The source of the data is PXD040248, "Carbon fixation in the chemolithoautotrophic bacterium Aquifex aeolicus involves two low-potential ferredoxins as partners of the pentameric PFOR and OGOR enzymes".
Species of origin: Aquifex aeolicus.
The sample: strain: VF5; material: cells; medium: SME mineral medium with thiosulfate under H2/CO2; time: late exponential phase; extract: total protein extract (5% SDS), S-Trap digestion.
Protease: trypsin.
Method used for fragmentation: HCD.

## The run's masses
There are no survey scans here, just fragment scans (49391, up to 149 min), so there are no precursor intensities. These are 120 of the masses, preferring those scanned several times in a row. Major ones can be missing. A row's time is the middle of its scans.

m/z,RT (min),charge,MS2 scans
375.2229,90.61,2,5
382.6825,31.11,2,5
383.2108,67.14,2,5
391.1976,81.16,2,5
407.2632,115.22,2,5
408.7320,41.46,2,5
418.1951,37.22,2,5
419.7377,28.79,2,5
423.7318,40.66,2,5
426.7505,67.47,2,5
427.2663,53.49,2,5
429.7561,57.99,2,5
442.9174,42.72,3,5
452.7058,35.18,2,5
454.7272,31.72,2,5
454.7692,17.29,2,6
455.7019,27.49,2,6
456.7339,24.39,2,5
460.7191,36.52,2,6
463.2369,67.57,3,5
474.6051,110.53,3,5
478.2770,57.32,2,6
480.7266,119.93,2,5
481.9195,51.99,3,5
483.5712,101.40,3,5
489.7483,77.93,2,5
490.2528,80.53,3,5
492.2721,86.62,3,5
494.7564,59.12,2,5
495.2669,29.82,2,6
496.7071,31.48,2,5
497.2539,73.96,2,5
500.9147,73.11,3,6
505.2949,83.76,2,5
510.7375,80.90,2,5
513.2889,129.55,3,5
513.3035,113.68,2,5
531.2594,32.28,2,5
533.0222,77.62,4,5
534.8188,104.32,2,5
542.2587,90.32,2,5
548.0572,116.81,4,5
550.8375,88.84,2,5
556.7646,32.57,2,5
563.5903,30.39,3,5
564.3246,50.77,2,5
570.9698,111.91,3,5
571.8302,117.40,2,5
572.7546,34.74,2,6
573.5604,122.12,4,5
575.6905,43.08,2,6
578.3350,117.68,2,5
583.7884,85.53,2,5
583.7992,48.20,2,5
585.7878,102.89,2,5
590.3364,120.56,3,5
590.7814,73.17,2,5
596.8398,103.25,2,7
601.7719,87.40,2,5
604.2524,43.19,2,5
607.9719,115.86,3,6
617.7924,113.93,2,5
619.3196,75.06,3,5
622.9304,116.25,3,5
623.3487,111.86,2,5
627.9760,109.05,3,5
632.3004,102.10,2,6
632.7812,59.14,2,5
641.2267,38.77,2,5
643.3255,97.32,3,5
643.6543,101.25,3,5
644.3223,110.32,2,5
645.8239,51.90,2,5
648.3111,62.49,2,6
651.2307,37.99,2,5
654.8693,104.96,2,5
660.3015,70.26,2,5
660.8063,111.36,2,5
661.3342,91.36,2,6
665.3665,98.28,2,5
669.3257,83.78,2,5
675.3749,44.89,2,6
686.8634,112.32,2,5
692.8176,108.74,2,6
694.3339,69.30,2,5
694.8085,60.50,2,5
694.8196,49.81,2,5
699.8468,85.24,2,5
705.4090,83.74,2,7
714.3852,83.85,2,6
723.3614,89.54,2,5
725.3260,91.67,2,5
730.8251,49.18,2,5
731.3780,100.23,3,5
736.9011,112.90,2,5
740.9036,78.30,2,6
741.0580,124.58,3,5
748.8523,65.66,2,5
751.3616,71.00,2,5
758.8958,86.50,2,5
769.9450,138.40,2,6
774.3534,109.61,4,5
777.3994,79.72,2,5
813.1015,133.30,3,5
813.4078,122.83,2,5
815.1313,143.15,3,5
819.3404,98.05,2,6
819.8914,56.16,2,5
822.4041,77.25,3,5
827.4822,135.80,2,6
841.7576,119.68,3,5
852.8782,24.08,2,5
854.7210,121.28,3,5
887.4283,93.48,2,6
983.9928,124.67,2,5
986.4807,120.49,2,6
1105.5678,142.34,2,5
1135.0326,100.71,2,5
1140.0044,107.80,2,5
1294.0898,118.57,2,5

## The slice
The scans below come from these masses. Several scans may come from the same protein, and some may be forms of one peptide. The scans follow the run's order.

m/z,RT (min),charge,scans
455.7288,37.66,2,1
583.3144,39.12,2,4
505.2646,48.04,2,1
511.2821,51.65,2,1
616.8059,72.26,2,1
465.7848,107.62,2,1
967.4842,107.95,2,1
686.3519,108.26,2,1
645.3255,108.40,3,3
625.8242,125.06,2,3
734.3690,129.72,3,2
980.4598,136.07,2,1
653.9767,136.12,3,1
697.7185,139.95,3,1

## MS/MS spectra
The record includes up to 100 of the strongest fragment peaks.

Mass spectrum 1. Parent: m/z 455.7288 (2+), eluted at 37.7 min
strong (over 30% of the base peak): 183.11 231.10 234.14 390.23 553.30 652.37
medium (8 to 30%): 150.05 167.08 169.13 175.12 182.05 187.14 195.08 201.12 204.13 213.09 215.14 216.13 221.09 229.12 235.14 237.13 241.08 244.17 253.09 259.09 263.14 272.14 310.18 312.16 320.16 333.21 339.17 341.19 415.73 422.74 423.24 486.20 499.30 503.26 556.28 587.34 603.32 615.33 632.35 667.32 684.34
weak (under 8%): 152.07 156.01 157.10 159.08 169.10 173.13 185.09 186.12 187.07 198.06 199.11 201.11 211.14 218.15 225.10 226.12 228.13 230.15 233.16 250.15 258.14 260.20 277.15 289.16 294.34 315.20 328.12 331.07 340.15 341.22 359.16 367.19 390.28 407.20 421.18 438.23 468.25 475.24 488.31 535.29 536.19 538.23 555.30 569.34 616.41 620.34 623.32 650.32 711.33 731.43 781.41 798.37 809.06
Putative IDs:
1) EEVYGVSK 0.99
Protein: Uncharacterized protein (aq_374, O66697)
Matched peaks:
m/z 216.13: y2-18
m/z 231.10: a2
m/z 234.14: y2
m/z 241.08: b2-18
m/z 259.09: b2
m/z 277.15: y5^2+
m/z 315.20: y3-18
m/z 320.16: internal-VYG
m/z 333.21: y3
m/z 340.15: b3-18
m/z 390.23: y4
m/z 535.29: y5-18
m/z 553.30: y5
m/z 652.37: y6
m/z 781.41: y7

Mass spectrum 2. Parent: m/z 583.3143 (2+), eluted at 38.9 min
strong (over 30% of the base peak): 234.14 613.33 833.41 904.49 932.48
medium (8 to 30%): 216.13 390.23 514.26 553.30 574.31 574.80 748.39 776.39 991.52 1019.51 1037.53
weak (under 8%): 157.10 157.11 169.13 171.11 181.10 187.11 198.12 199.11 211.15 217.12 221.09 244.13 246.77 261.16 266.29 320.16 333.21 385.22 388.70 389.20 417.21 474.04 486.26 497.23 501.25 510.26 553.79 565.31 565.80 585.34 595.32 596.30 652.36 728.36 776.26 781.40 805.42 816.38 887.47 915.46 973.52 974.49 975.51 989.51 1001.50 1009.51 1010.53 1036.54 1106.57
Against scan 1, the neutral mass is about 255.17 Da heavier. Shared peaks include that scan's y2, y3, y4, y5, y6 and y7. Shifted by that mass: scan 1's b2 to 514.26 (b4 here).
Putative IDs:
1) RVEEVYGVSK 0.99
Protein: Uncharacterized protein (aq_374, O66697)
Matched peaks:
m/z 157.10: internal-GV
m/z 187.11: internal-VS
m/z 216.13: y2-18
m/z 217.12: y2-17
m/z 221.09: internal-YG
m/z 234.14: y2
m/z 244.13: internal-GVS
m/z 320.16: internal-VYG
m/z 333.21: y3
m/z 385.22: b3
m/z 388.70: b6^2+
m/z 390.23: y4
m/z 417.21: b7^2+
m/z 486.26: a4
m/z 497.23: b4-17
m/z 501.25: b9-18^2+
m/z 510.26: b9^2+
m/z 514.26: b4
m/z 553.30: y5
m/z 574.31: parent-18^2+
m/z 574.80: parent-17^2+
m/z 585.34: a5
m/z 595.32: b5-18
m/z 596.30: b5-17
m/z 613.33: b5
m/z 652.36: y6
m/z 748.39: a6
m/z 776.39: b6
m/z 781.40: y7
m/z 805.42: a7
m/z 833.41: b7
m/z 904.49: a8
m/z 915.46: b8-17
m/z 932.48: b8
m/z 991.52: a9
m/z 1001.50: b9-18
m/z 1009.51: y9
m/z 1019.51: b9

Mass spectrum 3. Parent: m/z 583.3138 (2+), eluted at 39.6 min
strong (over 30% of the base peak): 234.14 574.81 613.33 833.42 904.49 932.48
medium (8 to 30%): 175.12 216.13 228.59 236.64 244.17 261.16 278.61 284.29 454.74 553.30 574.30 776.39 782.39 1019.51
The same precursor as scan 2. Recurring here: that scan's b5, b6, b7, b8, b9, y2 and y5.
Putative IDs:
1) RVEEVYGVSK 0.99
Protein: Uncharacterized protein (aq_374, O66697)
Matched peaks:
m/z 216.13: y2-18
m/z 234.14: y2
m/z 553.30: y5
m/z 574.81: parent-17^2+
m/z 613.33: b5
m/z 776.39: b6
m/z 833.42: b7
m/z 932.48: b8
m/z 1019.51: b9

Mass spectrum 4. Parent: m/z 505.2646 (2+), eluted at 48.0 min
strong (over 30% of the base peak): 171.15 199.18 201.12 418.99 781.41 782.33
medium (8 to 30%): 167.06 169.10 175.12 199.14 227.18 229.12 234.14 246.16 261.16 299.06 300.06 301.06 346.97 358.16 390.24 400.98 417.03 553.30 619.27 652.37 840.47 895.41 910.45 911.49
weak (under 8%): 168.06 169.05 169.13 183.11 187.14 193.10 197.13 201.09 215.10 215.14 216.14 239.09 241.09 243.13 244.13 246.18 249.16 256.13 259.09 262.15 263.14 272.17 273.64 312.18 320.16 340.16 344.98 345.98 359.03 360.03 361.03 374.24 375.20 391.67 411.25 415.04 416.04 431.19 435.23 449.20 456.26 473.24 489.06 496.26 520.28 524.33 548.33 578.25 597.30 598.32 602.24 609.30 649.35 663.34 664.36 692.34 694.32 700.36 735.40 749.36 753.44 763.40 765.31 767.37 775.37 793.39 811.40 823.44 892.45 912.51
Relative to scan 1, this peptide measures about 99.07 Da heavier. The peaks in common include that scan's y2, y4, y5, y6 and y7. Shifted by that mass: scan 1's b2 to 358.16 (b3 here).
Putative IDs:
1) VEEVYGVSK 0.99
Protein: Uncharacterized protein (aq_374, O66697)
Matched peaks:
m/z 201.12: a2
m/z 216.14: y2-18
m/z 229.12: b2
m/z 234.14: y2
m/z 320.16: internal-VYG
m/z 358.16: b3
m/z 390.24: y4
m/z 449.20: internal-EVYG
m/z 496.26: parent-18^2+
m/z 553.30: y5
m/z 652.37: y6
m/z 763.40: y7-18
m/z 781.41: y7
m/z 892.45: y8-18
m/z 910.45: y8

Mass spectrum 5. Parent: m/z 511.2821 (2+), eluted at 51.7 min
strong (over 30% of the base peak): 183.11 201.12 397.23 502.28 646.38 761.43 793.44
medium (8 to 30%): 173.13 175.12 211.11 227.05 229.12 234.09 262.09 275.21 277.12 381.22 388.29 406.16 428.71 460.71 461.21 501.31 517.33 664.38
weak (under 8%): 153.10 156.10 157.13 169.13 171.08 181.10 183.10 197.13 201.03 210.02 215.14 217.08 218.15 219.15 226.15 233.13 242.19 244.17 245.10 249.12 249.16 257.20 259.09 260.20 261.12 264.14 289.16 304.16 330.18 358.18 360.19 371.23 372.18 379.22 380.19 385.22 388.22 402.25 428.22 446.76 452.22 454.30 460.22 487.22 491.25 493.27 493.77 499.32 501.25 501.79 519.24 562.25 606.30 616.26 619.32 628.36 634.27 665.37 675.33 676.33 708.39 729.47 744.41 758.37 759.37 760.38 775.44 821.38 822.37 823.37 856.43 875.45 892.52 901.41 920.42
Putative IDs:
1) EVFEELKK 0.99
Protein: Uncharacterized protein (aq_374, O66697)
Matched peaks:
m/z 201.12: a2
m/z 211.11: b2-18
m/z 229.12: b2
m/z 242.19: internal-LK
m/z 249.12: internal-FE-28
m/z 257.20: y2-18
m/z 259.09: internal-EE
m/z 275.21: y2
m/z 277.12: internal-FE
m/z 358.18: b3-18
m/z 371.23: internal-ELK
m/z 372.18: internal-EEL
m/z 388.22: y6-18^2+
m/z 388.29: y3
m/z 397.23: y6^2+
m/z 406.16: internal-FEE
m/z 446.76: y7^2+
m/z 487.22: b4-18
m/z 499.32: y4-18
m/z 502.28: parent-18^2+
m/z 517.33: y4
m/z 519.24: internal-FEEL
m/z 616.26: b5-18
m/z 628.36: y5-18
m/z 634.27: b5
m/z 646.38: y5
m/z 775.44: y6-18
m/z 793.44: y6
m/z 875.45: b7
m/z 892.52: y7

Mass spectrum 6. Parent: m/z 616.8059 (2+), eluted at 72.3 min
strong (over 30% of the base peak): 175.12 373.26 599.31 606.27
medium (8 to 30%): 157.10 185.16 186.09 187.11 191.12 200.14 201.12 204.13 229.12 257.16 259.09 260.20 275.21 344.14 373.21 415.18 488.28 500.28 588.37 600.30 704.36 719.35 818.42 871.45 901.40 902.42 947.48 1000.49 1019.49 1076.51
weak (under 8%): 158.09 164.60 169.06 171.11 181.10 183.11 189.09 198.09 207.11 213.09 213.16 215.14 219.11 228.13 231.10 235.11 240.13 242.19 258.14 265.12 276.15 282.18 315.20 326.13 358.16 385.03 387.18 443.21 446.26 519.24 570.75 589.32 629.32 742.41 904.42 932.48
Putative IDs:
1) GVEEVLSNEEK 0.99
Protein: Uncharacterized protein (aq_374, O66697)
Matched peaks:
m/z 157.10: b2
m/z 258.14: a3
m/z 276.15: y2
m/z 387.18: y3-18
m/z 415.18: b4
m/z 519.24: y4
m/z 606.27: y5
m/z 719.35: y6
m/z 818.42: y7
m/z 947.48: y8
m/z 1076.51: y9

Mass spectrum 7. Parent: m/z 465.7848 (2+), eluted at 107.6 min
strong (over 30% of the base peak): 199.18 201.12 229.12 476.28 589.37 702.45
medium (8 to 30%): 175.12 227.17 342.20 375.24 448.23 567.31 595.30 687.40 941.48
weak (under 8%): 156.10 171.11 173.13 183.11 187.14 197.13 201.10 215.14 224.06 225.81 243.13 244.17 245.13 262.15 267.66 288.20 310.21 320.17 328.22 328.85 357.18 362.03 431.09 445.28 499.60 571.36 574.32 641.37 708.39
Putative IDs:
1) DIILTLSR 0.99
Protein: Uncharacterized protein (aq_374, O66697)
Matched peaks:
m/z 175.12: y1
m/z 187.14: internal-LT-28
m/z 197.13: internal-LT-18
m/z 199.18: internal-II-28
m/z 201.12: a2
m/z 215.14: internal-LT
m/z 227.17: internal-II
m/z 229.12: b2
m/z 245.13: y2-17
m/z 262.15: y2
m/z 310.21: internal-ILT-18
m/z 328.22: internal-ILT
m/z 342.20: b3
m/z 375.24: y3
m/z 476.28: y4
m/z 571.36: y5-18
m/z 589.37: y5
m/z 702.45: y6

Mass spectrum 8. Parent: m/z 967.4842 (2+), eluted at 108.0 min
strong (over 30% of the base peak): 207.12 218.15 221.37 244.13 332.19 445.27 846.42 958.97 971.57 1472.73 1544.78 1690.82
Putative IDs:
1) SGVFANEEEIRQELNAK 0.90
Protein: Uncharacterized protein (aq_374, O66697)
Matched peaks:
m/z 218.15: y2
m/z 244.13: b3
m/z 332.19: y3
m/z 445.27: y4
m/z 958.97: parent-17^2+
m/z 971.57: y8
m/z 1472.73: y12
m/z 1690.82: y14

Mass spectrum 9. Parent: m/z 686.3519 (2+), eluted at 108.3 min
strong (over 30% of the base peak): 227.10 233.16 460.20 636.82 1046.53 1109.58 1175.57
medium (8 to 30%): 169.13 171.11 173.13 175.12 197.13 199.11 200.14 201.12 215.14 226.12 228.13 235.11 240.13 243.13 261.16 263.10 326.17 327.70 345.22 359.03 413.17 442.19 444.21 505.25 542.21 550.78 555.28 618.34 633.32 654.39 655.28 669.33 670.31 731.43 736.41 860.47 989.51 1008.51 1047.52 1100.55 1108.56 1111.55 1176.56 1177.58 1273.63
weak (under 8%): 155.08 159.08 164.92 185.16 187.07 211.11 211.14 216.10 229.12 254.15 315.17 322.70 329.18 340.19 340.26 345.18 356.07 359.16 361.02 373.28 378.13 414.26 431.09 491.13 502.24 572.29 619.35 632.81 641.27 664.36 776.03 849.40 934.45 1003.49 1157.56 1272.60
Putative IDs:
1) VPEGEEILC[Carbamidomethyl]GIR 0.99
Protein: Uncharacterized protein (aq_374, O66697)
Matched peaks:
m/z 169.13: a2
m/z 175.12: y1
m/z 197.13: b2
m/z 326.17: b3
m/z 345.22: y3
m/z 413.17: internal-PEGE
m/z 505.25: y4
m/z 542.21: internal-PEGEE
m/z 618.34: y5
m/z 636.82: y11^2+
m/z 641.27: b6
m/z 731.43: y6
m/z 860.47: y7
m/z 989.51: y8
m/z 1046.53: y9
m/z 1157.56: y10-18
m/z 1175.57: y10

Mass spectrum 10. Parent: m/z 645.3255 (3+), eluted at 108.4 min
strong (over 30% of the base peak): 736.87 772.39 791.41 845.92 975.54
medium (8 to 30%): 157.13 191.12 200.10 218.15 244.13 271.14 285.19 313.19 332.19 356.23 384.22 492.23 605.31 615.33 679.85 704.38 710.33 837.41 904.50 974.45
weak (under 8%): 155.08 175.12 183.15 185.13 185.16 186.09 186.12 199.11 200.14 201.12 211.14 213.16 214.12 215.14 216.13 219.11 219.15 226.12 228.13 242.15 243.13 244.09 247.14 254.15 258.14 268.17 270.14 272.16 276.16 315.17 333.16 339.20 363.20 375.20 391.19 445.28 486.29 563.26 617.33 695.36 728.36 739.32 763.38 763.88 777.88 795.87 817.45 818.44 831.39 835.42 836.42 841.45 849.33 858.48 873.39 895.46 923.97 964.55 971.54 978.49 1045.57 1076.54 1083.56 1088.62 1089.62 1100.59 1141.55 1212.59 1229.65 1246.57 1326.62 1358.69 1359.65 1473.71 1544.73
Same neutral mass as scan 8, at another charge and at about the same time. Shared peaks include that scan's b3, y2, y3 and y4.
Putative IDs:
1) SGVFANEEEIRQELNAK 0.99
Protein: Uncharacterized protein (aq_374, O66697)
Matched peaks:
m/z 186.09: internal-AN
m/z 191.12: internal-FA-28
m/z 200.14: y2-18
m/z 201.12: y2-17
m/z 215.14: internal-EI-28
m/z 216.13: a3
m/z 218.15: y2
m/z 219.11: internal-FA
m/z 219.15: internal-VF-28
m/z 226.12: b3-18
m/z 228.13: internal-LN
m/z 243.13: internal-EI
m/z 244.09: internal-NE
m/z 244.13: b3
m/z 247.14: internal-VF
m/z 315.17: y3-17
m/z 332.19: y3
m/z 333.16: internal-FAN
m/z 375.20: internal-GVFA
m/z 445.28: y4
m/z 486.29: y8^2+
m/z 615.33: y10^2+
m/z 679.85: y11^2+
m/z 728.36: y12-17^2+
m/z 736.87: y12^2+
m/z 763.38: y13-18^2+
m/z 763.88: y13-17^2+
m/z 772.39: y13^2+
m/z 837.41: y14-17^2+
m/z 841.45: y7-17
m/z 845.92: y14^2+
m/z 858.48: y7
m/z 895.46: y15^2+
m/z 923.97: y16^2+
m/z 1100.59: y9
m/z 1229.65: y10
m/z 1358.69: y11
Further peaks fit a co-eluting peptide: TKEEDMDITYFC[Carbamidomethyl]VER (3+), giving y1 175.12, y4 563.26, y5 710.33, b7 849.33, y6 873.39

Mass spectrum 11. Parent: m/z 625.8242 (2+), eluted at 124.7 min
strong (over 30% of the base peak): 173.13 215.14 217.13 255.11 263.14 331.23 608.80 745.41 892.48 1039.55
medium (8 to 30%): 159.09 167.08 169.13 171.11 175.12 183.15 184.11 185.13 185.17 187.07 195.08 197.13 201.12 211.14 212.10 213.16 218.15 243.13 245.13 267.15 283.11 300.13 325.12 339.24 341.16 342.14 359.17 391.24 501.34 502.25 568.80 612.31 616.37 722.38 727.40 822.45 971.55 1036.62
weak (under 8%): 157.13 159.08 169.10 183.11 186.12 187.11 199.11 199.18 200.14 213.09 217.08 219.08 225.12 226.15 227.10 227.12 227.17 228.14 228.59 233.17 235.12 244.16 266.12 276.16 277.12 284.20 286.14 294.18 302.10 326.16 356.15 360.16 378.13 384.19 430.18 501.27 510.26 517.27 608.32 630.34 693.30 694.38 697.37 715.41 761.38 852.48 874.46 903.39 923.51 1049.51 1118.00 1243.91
Putative IDs:
1) NPFFEDGILAK 0.99
Protein: Uncharacterized protein (aq_374, O66697)
Matched peaks:
m/z 184.11: a2
m/z 195.08: b2-17
m/z 200.14: y2-18
m/z 201.12: y2-17
m/z 212.10: b2
m/z 218.15: y2
m/z 284.20: internal-GIL
m/z 286.14: internal-DGI
m/z 302.10: internal-EDG
m/z 331.23: y3
m/z 341.16: b3-18
m/z 342.14: b3-17
m/z 359.17: b3
m/z 501.34: y5
m/z 568.80: y10^2+
m/z 616.37: y6
m/z 727.40: y7-18
m/z 745.41: y7
m/z 892.48: y8
m/z 903.39: b8-17
m/z 1039.55: y9

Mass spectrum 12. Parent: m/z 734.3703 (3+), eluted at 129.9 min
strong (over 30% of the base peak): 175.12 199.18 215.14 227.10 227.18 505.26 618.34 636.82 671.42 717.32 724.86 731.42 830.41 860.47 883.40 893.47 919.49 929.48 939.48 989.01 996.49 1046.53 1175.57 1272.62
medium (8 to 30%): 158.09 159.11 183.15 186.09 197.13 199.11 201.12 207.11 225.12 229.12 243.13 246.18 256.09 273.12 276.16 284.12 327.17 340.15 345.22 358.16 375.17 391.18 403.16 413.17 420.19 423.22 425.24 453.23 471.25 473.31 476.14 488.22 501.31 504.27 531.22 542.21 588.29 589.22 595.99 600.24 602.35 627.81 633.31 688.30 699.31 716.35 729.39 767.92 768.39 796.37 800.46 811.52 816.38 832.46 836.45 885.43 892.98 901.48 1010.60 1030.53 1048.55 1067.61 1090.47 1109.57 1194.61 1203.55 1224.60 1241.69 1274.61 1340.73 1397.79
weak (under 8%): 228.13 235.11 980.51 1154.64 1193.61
Against scan 9, this peptide measures about 829.40 Da heavier. Recurring here: that scan's y3, y4, y5, y6, y7, y9, y10 and y11^2+.
Putative IDs:
1) LKDC[Carbamidomethyl]AELVPEGEEILC[Carbamidomethyl]GIR 0.99
Protein: Uncharacterized protein (aq_374, O66697)
Matched peaks:
m/z 158.09: y1-17
m/z 175.12: y1
m/z 284.12: internal-PEG
m/z 345.22: y3
m/z 413.17: internal-PEGE
m/z 476.14: internal-DC[Carbamidomethyl]AE
m/z 505.26: y4
m/z 542.21: internal-PEGEE
m/z 618.34: y5
m/z 627.81: y11-18^2+
m/z 636.82: y11^2+
m/z 699.31: b6-18
m/z 717.32: b6
m/z 731.42: y6
m/z 830.41: b7
m/z 860.47: y7
m/z 901.48: a8
m/z 929.48: b8
m/z 1046.53: y9
m/z 1175.57: y10
m/z 1272.62: y11
Further peaks fit a co-eluting peptide: ELDLISYELDEK (2+), giving b2 243.13, y2 276.16, b3 358.16, y3 391.18, b4 471.25, y4 504.27, y5 633.31, y6 796.37, y7 883.40, y8 996.49, y9 1109.57, y10 1224.60

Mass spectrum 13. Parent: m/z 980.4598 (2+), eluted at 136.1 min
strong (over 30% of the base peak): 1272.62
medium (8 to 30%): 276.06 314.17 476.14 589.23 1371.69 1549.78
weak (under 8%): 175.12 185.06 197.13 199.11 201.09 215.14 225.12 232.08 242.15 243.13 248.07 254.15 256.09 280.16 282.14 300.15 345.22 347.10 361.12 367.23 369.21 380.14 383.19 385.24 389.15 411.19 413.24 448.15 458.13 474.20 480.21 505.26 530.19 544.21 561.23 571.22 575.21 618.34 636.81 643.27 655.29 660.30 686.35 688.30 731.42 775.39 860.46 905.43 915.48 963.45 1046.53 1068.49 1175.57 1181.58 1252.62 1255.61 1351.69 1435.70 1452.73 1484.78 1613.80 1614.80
Compared with scan 12, the neutral mass is about 241.18 Da lighter. Recurring here: that scan's y4, y5, y6, y7, y9, y10, y11 and y11^2+. Moved by the same mass: that scan's b6 to 476.14 (b4 here), b7 to 589.23 (b5 here), b8 to 688.30 (b6 here).
Putative IDs:
1) DC[Carbamidomethyl]AELVPEGEEILC[Carbamidomethyl]GIR 0.99
Protein: Uncharacterized protein (aq_374, O66697)
Matched peaks:
m/z 175.12: y1
m/z 197.13: internal-VP
m/z 201.09: internal-AE
m/z 215.14: internal-EL-28
m/z 225.12: internal-EL-18
m/z 232.08: internal-C[Carbamidomethyl]A
m/z 243.13: internal-EL
m/z 248.07: a2
m/z 276.06: b2
m/z 314.17: internal-AEL
m/z 345.22: y3
m/z 347.10: b3
m/z 361.12: internal-C[Carbamidomethyl]AE
m/z 383.19: internal-VPEG
m/z 413.24: internal-AELV
m/z 448.15: a4
m/z 458.13: b4-18
m/z 474.20: internal-C[Carbamidomethyl]AEL
m/z 476.14: b4
m/z 505.26: y4
m/z 561.23: a5
m/z 571.22: b5-18
m/z 589.23: b5
m/z 618.34: y5
m/z 636.81: y11^2+
m/z 655.29: internal-PEGEEI
m/z 660.30: a6
m/z 686.35: y12^2+
m/z 688.30: b6
m/z 731.42: y6
m/z 860.46: y7
m/z 1046.53: y9
m/z 1175.57: y10
m/z 1255.61: y11-17
m/z 1272.62: y11
m/z 1371.69: y12
m/z 1484.78: y13

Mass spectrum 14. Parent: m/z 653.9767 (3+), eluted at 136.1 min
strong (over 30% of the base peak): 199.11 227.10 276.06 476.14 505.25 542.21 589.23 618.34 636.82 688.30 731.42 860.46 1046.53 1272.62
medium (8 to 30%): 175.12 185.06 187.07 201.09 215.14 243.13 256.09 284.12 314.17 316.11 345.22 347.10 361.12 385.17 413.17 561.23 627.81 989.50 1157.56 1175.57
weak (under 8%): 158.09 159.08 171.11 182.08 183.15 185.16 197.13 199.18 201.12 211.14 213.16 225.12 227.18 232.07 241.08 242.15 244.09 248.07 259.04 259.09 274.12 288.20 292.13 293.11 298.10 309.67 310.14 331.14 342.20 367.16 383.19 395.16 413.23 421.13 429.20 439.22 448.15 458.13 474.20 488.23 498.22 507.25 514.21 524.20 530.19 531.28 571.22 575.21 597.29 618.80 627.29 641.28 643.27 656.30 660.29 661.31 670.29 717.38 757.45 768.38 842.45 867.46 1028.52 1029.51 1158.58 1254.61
The same neutral mass as scan 13, at another charge and at about the same time. The peaks in common include that scan's y4, y5, y6, y7, y9, y10, y11 and y11^2+.
Putative IDs:
1) DC[Carbamidomethyl]AELVPEGEEILC[Carbamidomethyl]GIR 0.99
Protein: Uncharacterized protein (aq_374, O66697)
Matched peaks:
m/z 158.09: y1-17
m/z 159.08: internal-EG-28
m/z 171.11: internal-GI
m/z 175.12: y1
m/z 185.16: internal-LV-28
m/z 187.07: internal-EG
m/z 197.13: internal-VP
m/z 199.11: internal-PE-28
m/z 199.18: internal-IL-28
m/z 201.09: internal-AE
m/z 213.16: internal-LV
m/z 215.14: internal-EL-28
m/z 225.12: internal-EL-18
m/z 227.10: internal-PE
m/z 227.18: internal-IL
m/z 232.07: internal-C[Carbamidomethyl]A
m/z 241.08: internal-EE-18
m/z 243.13: internal-EL
m/z 248.07: a2
m/z 259.09: internal-EE
m/z 274.12: internal-LC[Carbamidomethyl]
m/z 276.06: b2
m/z 284.12: internal-PEG
m/z 288.20: y2
m/z 298.10: internal-EGE-18
m/z 309.67: y5^2+
m/z 314.17: internal-AEL
m/z 316.11: internal-EGE
m/z 331.14: internal-LC[Carbamidomethyl]G
m/z 342.20: internal-ELV
m/z 345.22: y3
m/z 347.10: b3
m/z 361.12: internal-C[Carbamidomethyl]AE
m/z 383.19: internal-VPEG
m/z 413.17: internal-PEGE
m/z 429.20: internal-GEEI
m/z 448.15: a4
m/z 458.13: b4-18
m/z 474.20: internal-C[Carbamidomethyl]AEL
m/z 476.14: b4
m/z 488.23: y4-17
m/z 505.25: y4
m/z 542.21: internal-PEGEE
m/z 561.23: a5
m/z 571.22: b5-18
m/z 589.23: b5
m/z 618.34: y5
m/z 627.81: y11-18^2+
m/z 636.82: y11^2+
m/z 670.29: b6-18
m/z 688.30: b6
m/z 731.42: y6
m/z 842.45: y7-18
m/z 860.46: y7
m/z 989.50: y8
m/z 1028.52: y9-18
m/z 1046.53: y9
m/z 1157.56: y10-18
m/z 1175.57: y10
m/z 1254.61: y11-18
m/z 1272.62: y11

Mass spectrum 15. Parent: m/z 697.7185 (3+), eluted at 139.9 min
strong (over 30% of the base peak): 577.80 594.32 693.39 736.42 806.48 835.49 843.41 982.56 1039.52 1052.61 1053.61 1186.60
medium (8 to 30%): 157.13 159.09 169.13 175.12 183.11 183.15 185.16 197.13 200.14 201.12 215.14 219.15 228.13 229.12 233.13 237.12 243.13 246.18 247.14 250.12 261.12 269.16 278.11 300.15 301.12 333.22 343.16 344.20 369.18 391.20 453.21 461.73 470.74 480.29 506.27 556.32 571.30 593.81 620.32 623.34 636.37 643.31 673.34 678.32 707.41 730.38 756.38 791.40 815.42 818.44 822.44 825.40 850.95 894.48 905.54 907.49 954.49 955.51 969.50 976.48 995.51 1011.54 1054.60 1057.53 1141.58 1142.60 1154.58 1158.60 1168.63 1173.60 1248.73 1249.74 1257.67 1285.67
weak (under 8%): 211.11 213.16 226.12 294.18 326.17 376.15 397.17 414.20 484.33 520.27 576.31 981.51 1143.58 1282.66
Putative IDs:
1) GRWENLSPVFVIGGVFSVK 0.99
Protein: Uncharacterized protein (aq_374, O66697)
Matched peaks:
m/z 159.09: Imm-W
m/z 246.18: y2
m/z 333.22: y3
m/z 344.20: internal-PVF
m/z 391.20: internal-GVFS
m/z 461.73: b8-18^2+
m/z 470.74: b8^2+
m/z 480.29: y4
m/z 520.27: b9^2+
m/z 593.81: b10^2+
m/z 636.37: y6
m/z 693.39: y7
m/z 756.38: b6
m/z 806.48: y8
m/z 815.42: a7
m/z 825.40: b7-18
m/z 843.41: b7
m/z 905.54: y9
m/z 1052.61: y10
m/z 1053.61: y10 13C
m/z 1186.60: b10
m/z 1248.73: y12
m/z 1257.67: a11
m/z 1285.67: b11
Further peaks fit a co-eluting peptide: LNDAFVISELFK (2+), giving b2 228.13, y2 294.18, b3 343.16, b4 414.20, y5 623.34, y6 736.42, y7 835.49, y8 982.56, y10 1168.63, y11 1282.66

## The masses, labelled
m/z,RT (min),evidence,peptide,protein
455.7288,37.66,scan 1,EEVYGVSK,Uncharacterized protein (O66697)
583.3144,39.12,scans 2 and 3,RVEEVYGVSK,Uncharacterized protein (O66697)
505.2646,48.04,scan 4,VEEVYGVSK,Uncharacterized protein (O66697)
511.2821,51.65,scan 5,EVFEELKK,Uncharacterized protein (O66697)
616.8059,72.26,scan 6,GVEEVLSNEEK,Uncharacterized protein (O66697)
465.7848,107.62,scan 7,DIILTLSR,Uncharacterized protein (O66697)
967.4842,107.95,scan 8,SGVFANEEEIRQELNAK,Uncharacterized protein (O66697)
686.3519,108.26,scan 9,VPEGEEILC[Carbamidomethyl]GIR,Uncharacterized protein (O66697)
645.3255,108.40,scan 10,SGVFANEEEIRQELNAK,Uncharacterized protein (O66697)
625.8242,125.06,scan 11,NPFFEDGILAK,Uncharacterized protein (O66697)
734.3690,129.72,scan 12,LKDC[Carbamidomethyl]AELVPEGEEILC[Carbamidomethyl]GIR,Uncharacterized protein (O66697)
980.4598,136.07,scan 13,DC[Carbamidomethyl]AELVPEGEEILC[Carbamidomethyl]GIR,Uncharacterized protein (O66697)
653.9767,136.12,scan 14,DC[Carbamidomethyl]AELVPEGEEILC[Carbamidomethyl]GIR,Uncharacterized protein (O66697)
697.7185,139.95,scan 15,GRWENLSPVFVIGGVFSVK,Uncharacterized protein (O66697)

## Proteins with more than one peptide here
- Scans 1, 2, 3, 4, 5, 6, 7, 8, 9, 10, 11, 12, 13, 14 and 15: 12 peptides of Uncharacterized protein (aq_374, O66697). These scans cover residues 228-238, 247-254, 258-287, 300-335 and 339-356 of its 357 residues.